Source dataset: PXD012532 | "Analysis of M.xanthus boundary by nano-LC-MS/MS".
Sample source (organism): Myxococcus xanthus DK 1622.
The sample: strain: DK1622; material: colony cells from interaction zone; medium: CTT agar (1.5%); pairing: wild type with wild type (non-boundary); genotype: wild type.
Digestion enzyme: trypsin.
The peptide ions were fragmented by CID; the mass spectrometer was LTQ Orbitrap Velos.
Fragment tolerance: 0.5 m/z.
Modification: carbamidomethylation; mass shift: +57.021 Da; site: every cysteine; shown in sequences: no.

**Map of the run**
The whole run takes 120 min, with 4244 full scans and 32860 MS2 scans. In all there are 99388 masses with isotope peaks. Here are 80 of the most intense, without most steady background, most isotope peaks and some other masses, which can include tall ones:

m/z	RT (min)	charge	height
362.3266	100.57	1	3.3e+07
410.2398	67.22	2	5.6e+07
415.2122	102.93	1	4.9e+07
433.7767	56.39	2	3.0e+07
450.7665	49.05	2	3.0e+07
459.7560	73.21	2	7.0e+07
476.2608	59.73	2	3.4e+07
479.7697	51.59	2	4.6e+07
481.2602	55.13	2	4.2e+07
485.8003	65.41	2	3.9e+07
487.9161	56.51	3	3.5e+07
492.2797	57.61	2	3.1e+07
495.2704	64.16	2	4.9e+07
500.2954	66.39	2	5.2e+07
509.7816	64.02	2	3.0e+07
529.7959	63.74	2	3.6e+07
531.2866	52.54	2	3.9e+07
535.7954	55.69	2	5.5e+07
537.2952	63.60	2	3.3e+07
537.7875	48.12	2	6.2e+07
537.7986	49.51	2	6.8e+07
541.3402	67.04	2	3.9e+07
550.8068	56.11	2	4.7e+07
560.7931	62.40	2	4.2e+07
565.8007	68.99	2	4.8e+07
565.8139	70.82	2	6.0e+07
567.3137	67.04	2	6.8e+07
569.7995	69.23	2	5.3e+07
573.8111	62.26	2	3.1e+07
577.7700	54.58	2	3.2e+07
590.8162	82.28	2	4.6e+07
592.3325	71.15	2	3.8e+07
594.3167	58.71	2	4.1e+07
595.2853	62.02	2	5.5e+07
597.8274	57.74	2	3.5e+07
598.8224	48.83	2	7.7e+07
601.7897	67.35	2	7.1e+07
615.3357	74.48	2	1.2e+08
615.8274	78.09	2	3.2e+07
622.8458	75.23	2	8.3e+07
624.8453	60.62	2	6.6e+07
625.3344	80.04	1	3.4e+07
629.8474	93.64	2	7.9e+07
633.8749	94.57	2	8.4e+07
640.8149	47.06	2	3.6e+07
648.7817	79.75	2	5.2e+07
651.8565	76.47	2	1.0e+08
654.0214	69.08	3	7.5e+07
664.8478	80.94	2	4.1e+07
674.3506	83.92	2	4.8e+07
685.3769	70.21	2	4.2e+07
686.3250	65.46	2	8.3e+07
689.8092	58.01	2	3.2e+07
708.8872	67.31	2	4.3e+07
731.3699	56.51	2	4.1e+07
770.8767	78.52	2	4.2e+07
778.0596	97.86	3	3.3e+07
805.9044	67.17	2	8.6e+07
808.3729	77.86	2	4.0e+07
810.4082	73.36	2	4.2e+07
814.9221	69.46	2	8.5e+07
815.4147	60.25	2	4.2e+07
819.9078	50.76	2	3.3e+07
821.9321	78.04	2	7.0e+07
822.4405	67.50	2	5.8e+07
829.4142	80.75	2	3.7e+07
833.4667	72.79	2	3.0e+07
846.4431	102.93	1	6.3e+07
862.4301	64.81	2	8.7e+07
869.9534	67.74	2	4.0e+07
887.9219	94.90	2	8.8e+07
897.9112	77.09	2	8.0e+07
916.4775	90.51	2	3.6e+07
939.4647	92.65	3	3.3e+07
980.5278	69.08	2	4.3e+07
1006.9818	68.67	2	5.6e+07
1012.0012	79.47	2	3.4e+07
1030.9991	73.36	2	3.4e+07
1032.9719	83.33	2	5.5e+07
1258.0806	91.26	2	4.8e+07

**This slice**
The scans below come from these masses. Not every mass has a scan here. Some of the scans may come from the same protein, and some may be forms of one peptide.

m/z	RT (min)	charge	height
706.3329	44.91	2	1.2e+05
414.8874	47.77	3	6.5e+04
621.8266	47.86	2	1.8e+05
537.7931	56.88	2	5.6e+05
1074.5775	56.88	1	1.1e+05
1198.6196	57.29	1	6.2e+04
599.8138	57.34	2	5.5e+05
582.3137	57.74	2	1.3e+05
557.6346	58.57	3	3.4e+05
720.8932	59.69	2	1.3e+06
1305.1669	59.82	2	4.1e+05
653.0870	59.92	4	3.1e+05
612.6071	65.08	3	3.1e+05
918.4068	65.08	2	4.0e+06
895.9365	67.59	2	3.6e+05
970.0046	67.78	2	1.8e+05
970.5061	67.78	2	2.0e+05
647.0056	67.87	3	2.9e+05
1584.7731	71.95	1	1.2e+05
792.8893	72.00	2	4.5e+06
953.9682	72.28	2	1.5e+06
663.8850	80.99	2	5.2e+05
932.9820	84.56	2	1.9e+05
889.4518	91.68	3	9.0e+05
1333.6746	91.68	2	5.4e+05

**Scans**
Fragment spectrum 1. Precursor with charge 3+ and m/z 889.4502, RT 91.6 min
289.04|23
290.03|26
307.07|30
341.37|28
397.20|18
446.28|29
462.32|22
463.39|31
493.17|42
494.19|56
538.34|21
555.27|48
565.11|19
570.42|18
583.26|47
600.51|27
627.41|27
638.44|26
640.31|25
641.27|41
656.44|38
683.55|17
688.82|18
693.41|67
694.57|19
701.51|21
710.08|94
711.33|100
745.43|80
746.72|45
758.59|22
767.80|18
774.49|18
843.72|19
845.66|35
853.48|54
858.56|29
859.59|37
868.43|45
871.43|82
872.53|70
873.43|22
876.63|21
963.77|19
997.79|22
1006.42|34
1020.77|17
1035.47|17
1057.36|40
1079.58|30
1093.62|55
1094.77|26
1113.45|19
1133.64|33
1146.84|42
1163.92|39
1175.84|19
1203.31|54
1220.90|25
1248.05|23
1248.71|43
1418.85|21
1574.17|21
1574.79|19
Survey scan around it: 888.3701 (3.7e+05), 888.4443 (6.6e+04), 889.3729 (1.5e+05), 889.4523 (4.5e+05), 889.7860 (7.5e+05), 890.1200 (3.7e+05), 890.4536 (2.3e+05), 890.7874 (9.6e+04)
Annotation:
446.28	y4
745.43	y7
1093.62	y10
1418.85	y13
710.08	y13 2+
767.80	y14 2+
1113.45	y21 2+
1163.92	y22 2+
341.37	b3
555.27	b5
656.44	b6
876.63	b8
1133.64	b11
1248.71	b12
1146.84	b22 2+
1203.31	b23 2+
758.59	y14-H2O 2+
538.34	b5-NH3
638.44	b6-H2O
858.56	b8-H2O
1006.42	y9 or y19 2+
1094.77	y10 isotope
Top candidate: NLITLTGYSGLDPEVSNFGNQAISR
Confidence: 99%
Other possibilities: none
Source protein: TonB-dependent receptor (MXAN_4746, Q1D365)

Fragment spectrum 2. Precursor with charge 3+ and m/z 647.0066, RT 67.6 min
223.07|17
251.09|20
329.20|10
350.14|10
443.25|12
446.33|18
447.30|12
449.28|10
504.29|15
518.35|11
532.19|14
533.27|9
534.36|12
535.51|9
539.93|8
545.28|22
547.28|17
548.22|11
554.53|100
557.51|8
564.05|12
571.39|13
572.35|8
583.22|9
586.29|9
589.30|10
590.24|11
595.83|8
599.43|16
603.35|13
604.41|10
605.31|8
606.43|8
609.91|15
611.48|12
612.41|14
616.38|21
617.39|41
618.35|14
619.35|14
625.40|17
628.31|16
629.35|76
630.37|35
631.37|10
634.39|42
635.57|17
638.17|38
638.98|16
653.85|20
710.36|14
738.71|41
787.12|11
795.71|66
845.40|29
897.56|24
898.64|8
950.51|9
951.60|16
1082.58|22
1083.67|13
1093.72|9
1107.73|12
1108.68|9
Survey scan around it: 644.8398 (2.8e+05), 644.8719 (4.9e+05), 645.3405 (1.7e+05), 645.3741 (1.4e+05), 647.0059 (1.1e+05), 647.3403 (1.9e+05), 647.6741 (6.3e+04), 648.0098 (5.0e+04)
Annotation:
545.28	y5
897.56	y9
449.28	y9 2+
1107.73	y11
554.53	y11 2+
653.85	y13 2+
738.71	y15 2+
795.71	y16 2+
251.09	b2
350.14	b3
634.39	b6
629.35	b13 2+
504.29	b5-NH3
616.38	b6-H2O
617.39	b6-NH3
223.07	a2
618.35	b6-NH3 isotope
635.57	b6 isotope
898.64	y9 isotope
1108.68	y11 isotope
Top candidate: SYVNGIPTPLGGTHEAGLR
Confidence: 99%
Other possibilities: none
Source protein: DNA topoisomerase (ATP-hydrolyzing) (MXAN_2483, Q1D9H0)

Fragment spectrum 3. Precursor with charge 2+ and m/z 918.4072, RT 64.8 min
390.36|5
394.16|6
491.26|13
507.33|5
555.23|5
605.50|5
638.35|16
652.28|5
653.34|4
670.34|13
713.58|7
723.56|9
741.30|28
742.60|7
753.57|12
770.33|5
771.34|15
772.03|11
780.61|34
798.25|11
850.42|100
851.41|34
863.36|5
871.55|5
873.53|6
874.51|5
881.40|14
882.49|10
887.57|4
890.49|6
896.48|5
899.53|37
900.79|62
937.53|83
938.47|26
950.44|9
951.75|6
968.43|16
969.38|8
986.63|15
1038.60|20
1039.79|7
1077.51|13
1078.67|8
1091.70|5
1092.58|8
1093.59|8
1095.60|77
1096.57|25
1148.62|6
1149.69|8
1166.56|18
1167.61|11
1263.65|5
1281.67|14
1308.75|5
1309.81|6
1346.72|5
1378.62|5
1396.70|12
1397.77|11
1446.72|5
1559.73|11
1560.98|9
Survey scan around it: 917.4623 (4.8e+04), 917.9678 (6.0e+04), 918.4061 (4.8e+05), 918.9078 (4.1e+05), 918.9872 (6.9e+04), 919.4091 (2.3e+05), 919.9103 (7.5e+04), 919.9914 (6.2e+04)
Annotation:
390.36	y4
491.26	y5
638.35	y6
753.57	y7
850.42	y8
937.53	y9
1038.60	y10
1095.60	y11
1166.56	y12
1281.67	y13
1396.70	y14
1559.73	y15
780.61	y15 2+
555.23	b4
670.34	b5
741.30	b6
798.25	b7
899.53	b8
986.63	b9
1446.72	b13
1077.51	y11-H2O
1148.62	y12-H2O
1149.69	y12-NH3
1263.65	y13-H2O
1378.62	y14-H2O
652.28	b5-H2O
723.56	b6-H2O
881.40	b8-H2O
968.43	b9-H2O
713.58	a6
770.33	a7
871.55	a8
851.41	y8 isotope
938.47	y9 isotope
969.38	b9-H2O isotope
1039.79	y10 isotope
1096.57	y11 isotope
1167.61	y12 isotope
1397.77	y14 isotope
Top candidate: YIYDDAGTSPDFTTGGR
Confidence: 99%
Other possibilities: none
Source protein: TonB-dependent receptor (MXAN_4746, Q1D365)

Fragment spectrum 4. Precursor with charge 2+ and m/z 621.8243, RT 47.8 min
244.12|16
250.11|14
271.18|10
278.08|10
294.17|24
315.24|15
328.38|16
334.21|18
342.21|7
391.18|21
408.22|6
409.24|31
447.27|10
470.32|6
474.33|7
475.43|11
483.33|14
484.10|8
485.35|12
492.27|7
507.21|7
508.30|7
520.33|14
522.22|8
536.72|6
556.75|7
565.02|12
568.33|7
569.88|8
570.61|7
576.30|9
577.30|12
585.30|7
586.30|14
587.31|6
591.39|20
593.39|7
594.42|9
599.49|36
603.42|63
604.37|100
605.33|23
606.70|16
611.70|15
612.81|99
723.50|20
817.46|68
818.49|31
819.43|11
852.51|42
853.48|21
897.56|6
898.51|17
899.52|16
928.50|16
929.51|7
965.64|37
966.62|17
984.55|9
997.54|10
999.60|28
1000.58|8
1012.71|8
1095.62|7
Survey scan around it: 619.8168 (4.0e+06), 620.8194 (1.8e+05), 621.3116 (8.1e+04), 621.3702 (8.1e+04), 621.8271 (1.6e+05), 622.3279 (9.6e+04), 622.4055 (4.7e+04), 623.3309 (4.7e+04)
Annotation:
244.12	y2
315.24	y3
485.35	y5
723.50	y7
852.51	y8
965.64	y9
483.33	y9 2+
565.02	y10 2+
278.08	b2
391.18	b3
520.33	b4
408.22	b7 2+
928.50	b8
999.60	b9
474.33	y9-H2O 2+
603.42	b5-H2O
250.11	a2
492.27	a4
593.39	a5
612.81	parent-H2O 2+
853.48	y8 isotope
929.51	b8 isotope
966.62	y9 isotope
1000.58	b9 isotope
Top candidate: NYIETHGIAPK
Confidence: 99%
Other possibilities: none
Source protein: DNA topoisomerase (ATP-hydrolyzing) (MXAN_2483, Q1D9H0)

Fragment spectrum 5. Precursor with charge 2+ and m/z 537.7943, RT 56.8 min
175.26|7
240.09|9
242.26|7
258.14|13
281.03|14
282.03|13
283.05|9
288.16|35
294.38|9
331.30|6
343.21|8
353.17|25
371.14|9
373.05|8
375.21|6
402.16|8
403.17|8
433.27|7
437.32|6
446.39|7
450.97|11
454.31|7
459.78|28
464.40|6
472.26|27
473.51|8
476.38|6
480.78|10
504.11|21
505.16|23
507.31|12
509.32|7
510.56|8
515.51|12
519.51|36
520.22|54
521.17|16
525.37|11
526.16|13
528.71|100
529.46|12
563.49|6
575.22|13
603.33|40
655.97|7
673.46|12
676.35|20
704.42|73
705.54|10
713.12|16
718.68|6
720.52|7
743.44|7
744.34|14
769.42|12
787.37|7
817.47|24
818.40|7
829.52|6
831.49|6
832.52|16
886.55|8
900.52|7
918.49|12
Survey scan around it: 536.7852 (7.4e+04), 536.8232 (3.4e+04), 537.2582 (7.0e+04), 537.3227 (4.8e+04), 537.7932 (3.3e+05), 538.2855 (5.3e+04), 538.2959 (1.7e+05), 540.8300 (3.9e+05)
Annotation:
175.26	y1
288.16	y2
403.17	y3
603.33	y5
704.42	y6
817.47	y7
918.49	y8
459.78	y8 2+
509.32	y9 2+
258.14	b3
371.14	b4
472.26	b5
787.37	b8
240.09	b3-H2O
454.31	b5-H2O
525.37	b6-H2O
769.42	b8-H2O
343.21	a4
353.17	b4-H2O or y6 2+
528.71	parent-H2O 2+
705.54	y6 isotope
818.40	y7 isotope
Top candidate: GVTLTAEDIR
Confidence: 99%
Other possibilities: none
Source protein: DNA topoisomerase (ATP-hydrolyzing) (MXAN_2483, Q1D9H0)

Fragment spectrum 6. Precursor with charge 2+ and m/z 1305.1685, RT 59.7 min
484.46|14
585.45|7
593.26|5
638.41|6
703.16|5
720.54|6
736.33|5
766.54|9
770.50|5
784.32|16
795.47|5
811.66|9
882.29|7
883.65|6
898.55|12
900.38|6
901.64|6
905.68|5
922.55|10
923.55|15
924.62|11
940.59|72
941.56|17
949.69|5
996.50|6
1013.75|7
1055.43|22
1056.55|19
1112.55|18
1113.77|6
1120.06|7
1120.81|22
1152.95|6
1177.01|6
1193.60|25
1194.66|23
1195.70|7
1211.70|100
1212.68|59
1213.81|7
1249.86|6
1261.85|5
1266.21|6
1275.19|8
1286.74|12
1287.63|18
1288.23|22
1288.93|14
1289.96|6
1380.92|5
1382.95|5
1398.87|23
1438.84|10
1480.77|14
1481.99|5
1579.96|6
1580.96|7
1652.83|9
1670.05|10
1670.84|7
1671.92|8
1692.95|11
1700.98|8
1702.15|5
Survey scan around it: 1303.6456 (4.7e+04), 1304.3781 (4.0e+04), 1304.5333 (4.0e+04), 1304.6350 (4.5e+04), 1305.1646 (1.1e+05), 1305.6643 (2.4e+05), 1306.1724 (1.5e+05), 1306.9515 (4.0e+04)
Annotation:
484.46	y4
811.66	y7
940.59	y8
1055.43	y9
1211.70	y11
1120.06	y22 2+
900.38	b9
1013.75	b10
1112.55	b11
1398.87	b14
1670.05	b17
922.55	y8-H2O
923.55	y8-NH3
1193.60	y11-H2O
1480.77	y14-NH3
1579.96	y15-NH3
1692.95	y16-NH3
882.29	b9-H2O
883.65	b9-NH3
996.50	b10-NH3
1380.92	b14-H2O
1438.84	b15-NH3
1652.83	b17-NH3
924.62	y8-NH3 isotope
941.56	y8 isotope
1194.66	y11-H2O isotope
1212.68	y11 isotope
1580.96	y15-NH3 isotope
Top candidate: IQEGATATQIVGNDGVDENGRPIVR
Confidence: 90%
Other possibilities: none
Source protein: TonB-dependent receptor (MXAN_4746, Q1D365)

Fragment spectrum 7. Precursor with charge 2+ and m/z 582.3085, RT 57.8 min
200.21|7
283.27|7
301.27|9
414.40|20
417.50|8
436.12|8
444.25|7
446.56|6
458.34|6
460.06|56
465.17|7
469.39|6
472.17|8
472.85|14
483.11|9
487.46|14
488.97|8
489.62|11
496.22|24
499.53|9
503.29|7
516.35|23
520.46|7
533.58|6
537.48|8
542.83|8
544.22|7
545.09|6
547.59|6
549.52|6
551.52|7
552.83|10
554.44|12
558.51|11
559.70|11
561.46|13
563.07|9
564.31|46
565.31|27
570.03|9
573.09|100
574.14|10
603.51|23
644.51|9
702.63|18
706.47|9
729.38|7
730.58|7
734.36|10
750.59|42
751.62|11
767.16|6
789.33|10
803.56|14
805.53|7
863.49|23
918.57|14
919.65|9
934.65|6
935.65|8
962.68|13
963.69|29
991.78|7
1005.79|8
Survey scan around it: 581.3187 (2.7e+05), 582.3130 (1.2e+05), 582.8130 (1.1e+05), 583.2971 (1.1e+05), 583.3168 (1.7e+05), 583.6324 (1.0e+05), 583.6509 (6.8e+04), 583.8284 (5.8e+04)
Annotation:
489.62	y5
603.51	y6
750.59	y7
863.49	y8
991.78	y9
301.27	b3
414.40	b4
561.46	b5
283.27	b3-H2O
573.09	parent-H2O 2+
751.62	y7 isotope
Top candidate: ATQIFNGGSLR
Confidence: 99%
Other possibilities: none
Source protein: TonB-dependent receptor (MXAN_4746, Q1D365)

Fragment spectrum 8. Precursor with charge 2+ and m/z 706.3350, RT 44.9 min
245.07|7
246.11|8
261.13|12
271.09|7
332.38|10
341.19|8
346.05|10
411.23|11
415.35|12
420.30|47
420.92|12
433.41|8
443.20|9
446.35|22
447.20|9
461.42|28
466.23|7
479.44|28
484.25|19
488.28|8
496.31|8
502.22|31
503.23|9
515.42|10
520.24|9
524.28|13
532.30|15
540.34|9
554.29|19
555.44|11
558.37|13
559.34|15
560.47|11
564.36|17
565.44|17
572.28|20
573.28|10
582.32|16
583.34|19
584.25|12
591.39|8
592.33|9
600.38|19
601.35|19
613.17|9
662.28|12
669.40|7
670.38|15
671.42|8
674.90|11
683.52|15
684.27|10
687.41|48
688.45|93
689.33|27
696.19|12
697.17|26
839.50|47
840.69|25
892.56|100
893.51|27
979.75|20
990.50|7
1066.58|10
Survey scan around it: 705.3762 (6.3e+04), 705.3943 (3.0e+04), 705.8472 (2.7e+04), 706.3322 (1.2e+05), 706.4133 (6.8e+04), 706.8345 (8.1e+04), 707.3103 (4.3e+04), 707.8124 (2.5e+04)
Annotation:
411.23	y3
892.56	y8
1066.58	y10
245.07	b2
346.05	b3
520.24	b5
502.22	b5-H2O
696.19	b7-H2O
503.23	b5-H2O isotope
893.51	y8 isotope
Top candidate: DETSSPPTSVTYK
Confidence: 90%
Other possibilities: none
Source protein: DNA topoisomerase (ATP-hydrolyzing) (MXAN_2483, Q1D9H0)

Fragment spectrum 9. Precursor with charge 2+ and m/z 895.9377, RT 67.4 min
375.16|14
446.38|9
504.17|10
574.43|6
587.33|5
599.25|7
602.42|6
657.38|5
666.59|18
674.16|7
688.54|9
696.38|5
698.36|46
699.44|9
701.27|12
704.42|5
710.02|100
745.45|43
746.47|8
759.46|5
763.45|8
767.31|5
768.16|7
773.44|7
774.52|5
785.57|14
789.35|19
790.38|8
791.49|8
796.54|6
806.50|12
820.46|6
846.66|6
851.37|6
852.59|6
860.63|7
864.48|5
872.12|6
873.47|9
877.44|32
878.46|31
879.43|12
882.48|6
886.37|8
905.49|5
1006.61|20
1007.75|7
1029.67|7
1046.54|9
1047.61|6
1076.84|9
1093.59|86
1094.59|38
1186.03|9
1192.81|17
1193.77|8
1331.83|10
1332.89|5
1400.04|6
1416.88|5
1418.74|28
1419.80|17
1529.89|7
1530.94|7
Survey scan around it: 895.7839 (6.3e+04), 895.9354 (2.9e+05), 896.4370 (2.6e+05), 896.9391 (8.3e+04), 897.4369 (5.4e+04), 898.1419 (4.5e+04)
Relative to scan 1, the neutral mass is about 875.47 Da lighter. Shared peaks include scan 1's y4, y7, y10, y13 and y13 2+.
Annotation:
375.16	y3
446.38	y4
574.43	y5
688.54	y6
745.45	y7
1006.61	y9
504.17	y9 2+
1093.59	y10
1192.81	y11
1418.74	y13
710.02	y13 2+
599.25	b6
698.36	b7
785.57	b8
1046.54	b10
1416.88	b14
1529.89	b15
882.48	b9-NH3
1029.67	b10-NH3
699.44	b7 isotope
746.47	y7 isotope
1007.75	y9 isotope
1047.61	b10 isotope
1094.59	y10 isotope
1193.77	y11 isotope
1419.80	y13 isotope
1530.94	b15 isotope
Top candidate: SGLDPEVSNFGNQAISR
Confidence: 99%
Other possibilities: none
Source protein: TonB-dependent receptor (MXAN_4746, Q1D365)

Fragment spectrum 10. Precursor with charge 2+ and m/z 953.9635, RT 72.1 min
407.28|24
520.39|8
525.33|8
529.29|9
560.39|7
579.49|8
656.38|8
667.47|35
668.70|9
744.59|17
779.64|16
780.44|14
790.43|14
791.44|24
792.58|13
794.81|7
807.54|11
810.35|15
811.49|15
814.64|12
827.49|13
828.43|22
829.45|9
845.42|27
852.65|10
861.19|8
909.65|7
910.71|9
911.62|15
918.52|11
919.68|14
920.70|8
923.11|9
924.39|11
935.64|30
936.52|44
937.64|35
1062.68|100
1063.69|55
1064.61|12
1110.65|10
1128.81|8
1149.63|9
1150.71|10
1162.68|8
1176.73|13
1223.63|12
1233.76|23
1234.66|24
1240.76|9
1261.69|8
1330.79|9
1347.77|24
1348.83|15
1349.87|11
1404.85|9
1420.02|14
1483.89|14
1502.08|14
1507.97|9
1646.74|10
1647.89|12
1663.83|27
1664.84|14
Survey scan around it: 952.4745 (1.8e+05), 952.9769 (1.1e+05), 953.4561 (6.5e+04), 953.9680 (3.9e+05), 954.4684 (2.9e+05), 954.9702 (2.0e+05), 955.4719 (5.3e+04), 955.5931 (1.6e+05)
Annotation:
407.28	y3
520.39	y4
667.47	y5
1062.68	y9
1176.73	y10
1233.76	y11
1347.77	y12
861.19	y16 2+
560.39	b6
845.42	b9
1240.76	b13
1663.83	b16
1330.79	y12-NH3
656.38	b7-H2O
827.49	b9-H2O
828.43	b9-NH3
924.39	b10-H2O
1223.63	b13-NH3
1646.74	b16-NH3
829.45	b9-NH3 isotope
1063.69	y9 isotope
1348.83	y12 isotope
1647.89	b16-NH3 isotope
1664.84	b16 isotope
Top candidate: GEQSSANGNPNALFLYPK
Confidence: 99%
Other possibilities: none
Source protein: TonB-dependent receptor (MXAN_4746, Q1D365)

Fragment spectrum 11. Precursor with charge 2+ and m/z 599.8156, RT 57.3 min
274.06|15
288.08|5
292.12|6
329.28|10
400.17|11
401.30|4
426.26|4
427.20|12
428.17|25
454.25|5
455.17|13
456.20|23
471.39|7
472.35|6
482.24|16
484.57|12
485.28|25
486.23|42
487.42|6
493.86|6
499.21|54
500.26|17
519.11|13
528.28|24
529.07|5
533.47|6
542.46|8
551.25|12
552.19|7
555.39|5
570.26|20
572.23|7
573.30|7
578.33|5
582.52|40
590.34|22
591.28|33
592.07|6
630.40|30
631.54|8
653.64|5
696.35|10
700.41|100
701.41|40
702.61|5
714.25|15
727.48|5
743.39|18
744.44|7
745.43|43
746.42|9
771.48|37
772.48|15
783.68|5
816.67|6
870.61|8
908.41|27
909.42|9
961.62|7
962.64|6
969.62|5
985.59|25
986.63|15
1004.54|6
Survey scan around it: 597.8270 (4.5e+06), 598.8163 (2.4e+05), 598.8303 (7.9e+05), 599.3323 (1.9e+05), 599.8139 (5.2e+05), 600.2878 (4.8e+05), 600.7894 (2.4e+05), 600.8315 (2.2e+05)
Annotation:
456.20	y4
700.41	y6
771.48	y7
870.61	y8
985.59	y9
329.28	b3
428.17	b4
499.21	b5
743.39	b7
482.24	b5-NH3
578.33	b6-H2O
400.17	a4
591.28	parent-H2O 2+
500.26	b5 isotope
701.41	y6 isotope
744.44	b7 isotope
772.48	y7 isotope
986.63	y9 isotope
Top candidate: NVDVAPFPPSR
Confidence: 99%
Other possibilities: none
Source protein: TonB-dependent receptor (MXAN_4746, Q1D365)

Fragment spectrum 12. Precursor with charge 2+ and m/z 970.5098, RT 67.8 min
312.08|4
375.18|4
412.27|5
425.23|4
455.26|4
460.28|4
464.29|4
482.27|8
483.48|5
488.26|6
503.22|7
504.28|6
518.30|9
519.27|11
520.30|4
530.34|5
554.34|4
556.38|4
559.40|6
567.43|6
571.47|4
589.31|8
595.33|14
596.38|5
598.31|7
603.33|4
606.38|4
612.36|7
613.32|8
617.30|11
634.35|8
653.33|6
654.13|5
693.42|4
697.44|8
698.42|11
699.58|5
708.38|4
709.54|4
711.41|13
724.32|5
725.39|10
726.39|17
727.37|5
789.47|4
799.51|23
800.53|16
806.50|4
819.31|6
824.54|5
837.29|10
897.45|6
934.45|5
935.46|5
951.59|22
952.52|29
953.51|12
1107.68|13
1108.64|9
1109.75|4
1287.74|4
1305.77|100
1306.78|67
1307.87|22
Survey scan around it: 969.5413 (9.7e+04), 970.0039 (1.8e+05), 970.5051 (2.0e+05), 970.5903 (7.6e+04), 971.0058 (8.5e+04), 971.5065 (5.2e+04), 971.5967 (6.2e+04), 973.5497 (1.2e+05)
Annotation:
897.45	y9
1107.68	y11
554.34	y11 2+
1305.77	y13
464.29	b4
634.35	b6
1287.74	y13-H2O
503.22	b5-H2O
617.30	b6-NH3
606.38	a6
1108.64	y11 isotope
1306.78	y13 isotope
Top candidate: SYVNGIPTPLGGTHEAGLR picked at isotope +1
Confidence: 80%
Other possibilities: none
Source protein: DNA topoisomerase (ATP-hydrolyzing) (MXAN_2483, Q1D9H0), if the peptide is right

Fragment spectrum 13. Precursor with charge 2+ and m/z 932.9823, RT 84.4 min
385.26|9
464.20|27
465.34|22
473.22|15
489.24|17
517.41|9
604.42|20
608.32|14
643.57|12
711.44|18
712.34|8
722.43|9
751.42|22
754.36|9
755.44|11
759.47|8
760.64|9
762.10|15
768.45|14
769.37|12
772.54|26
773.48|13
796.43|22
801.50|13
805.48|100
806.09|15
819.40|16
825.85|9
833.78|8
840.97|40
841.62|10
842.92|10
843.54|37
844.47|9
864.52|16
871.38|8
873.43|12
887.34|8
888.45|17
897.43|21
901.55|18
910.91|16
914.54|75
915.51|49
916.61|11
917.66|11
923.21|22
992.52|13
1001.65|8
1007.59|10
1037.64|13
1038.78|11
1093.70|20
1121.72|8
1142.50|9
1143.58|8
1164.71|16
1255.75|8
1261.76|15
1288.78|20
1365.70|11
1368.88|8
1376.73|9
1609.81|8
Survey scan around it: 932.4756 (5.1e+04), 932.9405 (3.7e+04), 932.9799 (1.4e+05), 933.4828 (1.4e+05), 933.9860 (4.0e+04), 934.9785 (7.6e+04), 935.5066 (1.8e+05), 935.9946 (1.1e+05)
Annotation:
489.24	y5
604.42	y6
751.42	y7
864.52	y8
992.52	y9
1093.70	y10
1164.71	y11
1368.88	y13
1609.81	y16
805.48	y16 2+
840.97	y17 2+
772.54	b9
873.43	b10
1001.65	b11
1261.76	b13
1376.73	b14
773.48	b9 isotope
Top candidate: ALAPSGGFATQIFN(+0.98)GGSLR
Confidence: 99%
Other possibilities: none
Source protein: TonB-dependent receptor (MXAN_4746, Q1D365)

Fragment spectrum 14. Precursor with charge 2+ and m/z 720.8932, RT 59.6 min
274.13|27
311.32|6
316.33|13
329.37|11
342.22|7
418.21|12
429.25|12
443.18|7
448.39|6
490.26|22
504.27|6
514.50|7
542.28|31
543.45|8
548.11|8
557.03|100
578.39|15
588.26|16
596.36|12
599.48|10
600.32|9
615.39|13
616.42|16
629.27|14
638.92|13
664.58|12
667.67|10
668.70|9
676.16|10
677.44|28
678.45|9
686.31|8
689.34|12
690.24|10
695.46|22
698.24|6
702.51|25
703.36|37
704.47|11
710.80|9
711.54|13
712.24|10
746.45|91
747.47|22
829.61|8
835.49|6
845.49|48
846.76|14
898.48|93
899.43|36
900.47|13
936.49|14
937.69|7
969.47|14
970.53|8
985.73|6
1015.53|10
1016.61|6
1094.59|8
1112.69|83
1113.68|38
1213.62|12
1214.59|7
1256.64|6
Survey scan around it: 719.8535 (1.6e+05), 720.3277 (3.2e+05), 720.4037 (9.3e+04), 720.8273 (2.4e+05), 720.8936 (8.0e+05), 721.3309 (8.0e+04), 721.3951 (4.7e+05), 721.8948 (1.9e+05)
Annotation:
418.21	y4
588.26	y6
689.34	y7
746.45	y8
845.49	y9
1015.53	y11
1112.69	y12
557.03	y12 2+
1256.64	y14
664.58	y15 2+
329.37	b4
596.36	b7
695.46	b8
311.32	b4-H2O
578.39	b7-H2O
677.44	b8-H2O
835.49	b10-H2O
1094.59	b13 or y12-H2O
678.45	b8-H2O isotope
747.47	y8 isotope
1016.61	y11 isotope
1113.68	y12 isotope
Top candidate: IAGSPGLVGTGIAGDR
Confidence: 99%
Other possibilities: none
Source protein: TonB-dependent receptor (MXAN_4746, Q1D365)

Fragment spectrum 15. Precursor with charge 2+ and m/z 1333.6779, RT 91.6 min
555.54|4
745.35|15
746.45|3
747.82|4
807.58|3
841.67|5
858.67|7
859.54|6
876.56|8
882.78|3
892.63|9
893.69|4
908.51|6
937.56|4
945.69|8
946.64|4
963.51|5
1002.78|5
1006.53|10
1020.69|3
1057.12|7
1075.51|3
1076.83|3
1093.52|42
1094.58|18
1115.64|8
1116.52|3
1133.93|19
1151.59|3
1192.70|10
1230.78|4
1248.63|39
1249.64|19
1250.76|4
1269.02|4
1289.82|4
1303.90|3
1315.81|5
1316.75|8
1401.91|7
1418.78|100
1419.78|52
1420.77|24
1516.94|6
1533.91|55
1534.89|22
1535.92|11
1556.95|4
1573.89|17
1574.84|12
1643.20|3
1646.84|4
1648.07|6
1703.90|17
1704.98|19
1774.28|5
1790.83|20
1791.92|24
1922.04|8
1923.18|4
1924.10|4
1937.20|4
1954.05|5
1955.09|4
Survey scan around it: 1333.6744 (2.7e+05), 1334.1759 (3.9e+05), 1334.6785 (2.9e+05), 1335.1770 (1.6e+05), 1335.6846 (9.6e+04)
Same neutral mass as scan 1, at another charge and at about the same time. Recurring here: scan 1's b5, b8, b11, b12, y7, y10 and y13.
Annotation:
745.35	y7
892.63	y8
1006.53	y9
1093.52	y10
1192.70	y11
1418.78	y13
1533.91	y14
1646.84	y15
1703.90	y16
1790.83	y17
1954.05	y18
555.54	b5
876.56	b8
963.51	b9
1020.69	b10
1133.93	b11
1248.63	b12
1573.89	b15
1922.04	b18
1075.51	y10-H2O
858.67	b8-H2O
945.69	b9-H2O
1002.78	b10-H2O
1115.64	b11-H2O
1230.78	b12-H2O
1556.95	b15-NH3
746.45	y7 isotope
893.69	y8 isotope
1094.58	y10 isotope
1116.52	b11-H2O isotope
1249.64	b12 isotope
1419.78	y13 isotope
1534.89	y14 isotope
1574.84	b15 isotope
1704.98	y16 isotope
1791.92	y17 isotope
1923.18	b18 isotope
1955.09	y18 isotope
Top candidate: NLITLTGYSGLDPEVSNFGNQAISR
Confidence: 99%
Other possibilities: none
Source protein: TonB-dependent receptor (MXAN_4746, Q1D365)

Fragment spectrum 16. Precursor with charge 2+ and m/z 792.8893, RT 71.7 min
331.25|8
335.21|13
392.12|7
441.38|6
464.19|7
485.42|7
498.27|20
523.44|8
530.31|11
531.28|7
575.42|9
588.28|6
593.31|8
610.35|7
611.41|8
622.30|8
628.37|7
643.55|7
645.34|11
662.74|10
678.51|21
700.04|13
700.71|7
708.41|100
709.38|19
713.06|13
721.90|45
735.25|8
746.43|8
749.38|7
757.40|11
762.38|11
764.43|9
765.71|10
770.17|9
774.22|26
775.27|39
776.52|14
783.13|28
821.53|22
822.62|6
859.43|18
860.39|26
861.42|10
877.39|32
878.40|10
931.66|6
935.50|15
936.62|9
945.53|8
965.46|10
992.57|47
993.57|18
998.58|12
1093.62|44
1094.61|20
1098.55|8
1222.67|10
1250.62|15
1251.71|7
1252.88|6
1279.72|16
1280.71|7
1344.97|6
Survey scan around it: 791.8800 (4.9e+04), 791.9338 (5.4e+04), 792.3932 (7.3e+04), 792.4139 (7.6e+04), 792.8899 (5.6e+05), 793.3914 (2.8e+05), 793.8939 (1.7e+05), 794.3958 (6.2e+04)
Annotation:
335.21	y3
498.27	y4
611.41	y5
708.41	y6
821.53	y7
935.50	y8
992.57	y9
1093.62	y10
1222.67	y11
1279.72	y12
721.90	y13 2+
757.40	y14 2+
764.43	b8
877.39	b9
1250.62	b12
713.06	y13-H2O 2+
575.42	b6-H2O
746.43	b8-H2O
859.43	b9-H2O
860.39	b9-NH3
464.19	a5
622.30	a7
709.38	y6 isotope
822.62	y7 isotope
861.42	b9-NH3 isotope
878.40	b9 isotope
936.62	y8 isotope
993.57	y9 isotope
1094.61	y10 isotope
1251.71	b12 isotope
1280.71	y12 isotope
Top candidate: AAYGETGNLPLYGMK
Confidence: 99%
Other possibilities: none
Source protein: TonB-dependent receptor (MXAN_4746, Q1D365)

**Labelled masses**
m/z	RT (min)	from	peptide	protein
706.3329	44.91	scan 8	DETSSPPTSVTYK	DNA topoisomerase (ATP-hydrolyzing) (Q1D9H0)
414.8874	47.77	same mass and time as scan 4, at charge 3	NYIETHGIAPK	DNA topoisomerase (ATP-hydrolyzing) (Q1D9H0)
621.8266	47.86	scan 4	NYIETHGIAPK	DNA topoisomerase (ATP-hydrolyzing) (Q1D9H0)
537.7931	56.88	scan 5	GVTLTAEDIR	DNA topoisomerase (ATP-hydrolyzing) (Q1D9H0)
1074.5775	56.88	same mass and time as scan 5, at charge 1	GVTLTAEDIR	DNA topoisomerase (ATP-hydrolyzing) (Q1D9H0)
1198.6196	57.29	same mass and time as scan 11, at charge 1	NVDVAPFPPSR	TonB-dependent receptor (Q1D365)
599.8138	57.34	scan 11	NVDVAPFPPSR	TonB-dependent receptor (Q1D365)
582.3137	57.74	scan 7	ATQIFNGGSLR	TonB-dependent receptor (Q1D365)
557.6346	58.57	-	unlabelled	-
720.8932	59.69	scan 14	IAGSPGLVGTGIAGDR	TonB-dependent receptor (Q1D365)
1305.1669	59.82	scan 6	IQEGATATQIVGNDGVDENGRPIVR	TonB-dependent receptor (Q1D365)
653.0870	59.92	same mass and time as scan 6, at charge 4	IQEGATATQIVGNDGVDENGRPIVR	TonB-dependent receptor (Q1D365)
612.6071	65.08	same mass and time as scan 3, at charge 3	YIYDDAGTSPDFTTGGR	TonB-dependent receptor (Q1D365)
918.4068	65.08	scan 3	YIYDDAGTSPDFTTGGR	TonB-dependent receptor (Q1D365)
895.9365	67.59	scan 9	SGLDPEVSNFGNQAISR	TonB-dependent receptor (Q1D365)
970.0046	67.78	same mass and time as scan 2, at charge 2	SYVNGIPTPLGGTHEAGLR	DNA topoisomerase (ATP-hydrolyzing) (Q1D9H0)
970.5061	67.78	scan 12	SYVNGIPTPLGGTHEAGLR picked at isotope +1 (uncertain)	DNA topoisomerase (ATP-hydrolyzing) (Q1D9H0), if the peptide is right
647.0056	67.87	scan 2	SYVNGIPTPLGGTHEAGLR	DNA topoisomerase (ATP-hydrolyzing) (Q1D9H0)
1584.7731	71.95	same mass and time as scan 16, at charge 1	AAYGETGNLPLYGMK	TonB-dependent receptor (Q1D365)
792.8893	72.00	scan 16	AAYGETGNLPLYGMK	TonB-dependent receptor (Q1D365)
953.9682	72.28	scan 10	GEQSSANGNPNALFLYPK	TonB-dependent receptor (Q1D365)
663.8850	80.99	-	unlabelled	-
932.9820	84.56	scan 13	ALAPSGGFATQIFN(+0.98)GGSLR	TonB-dependent receptor (Q1D365)
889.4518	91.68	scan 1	NLITLTGYSGLDPEVSNFGNQAISR	TonB-dependent receptor (Q1D365)
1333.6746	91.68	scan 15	NLITLTGYSGLDPEVSNFGNQAISR	TonB-dependent receptor (Q1D365)

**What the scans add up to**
- Scans 1, 3, 6, 7, 9, 10, 11, 13, 14, 15 and 16: 10 peptides of TonB-dependent receptor (MXAN_4746, Q1D365). These scans cover residues 585-602, 623-637, 647-662, 704-722, 776-800, 842-858 and 911-946 of its 956 residues.
- Scans 2, 4, 5 and 8: 4 peptides of DNA topoisomerase (ATP-hydrolyzing) (MXAN_2483, Q1D9H0). These scans cover residues 210-222, 276-294 and 303-323 of its 643 residues. Scan 12 may belong here too.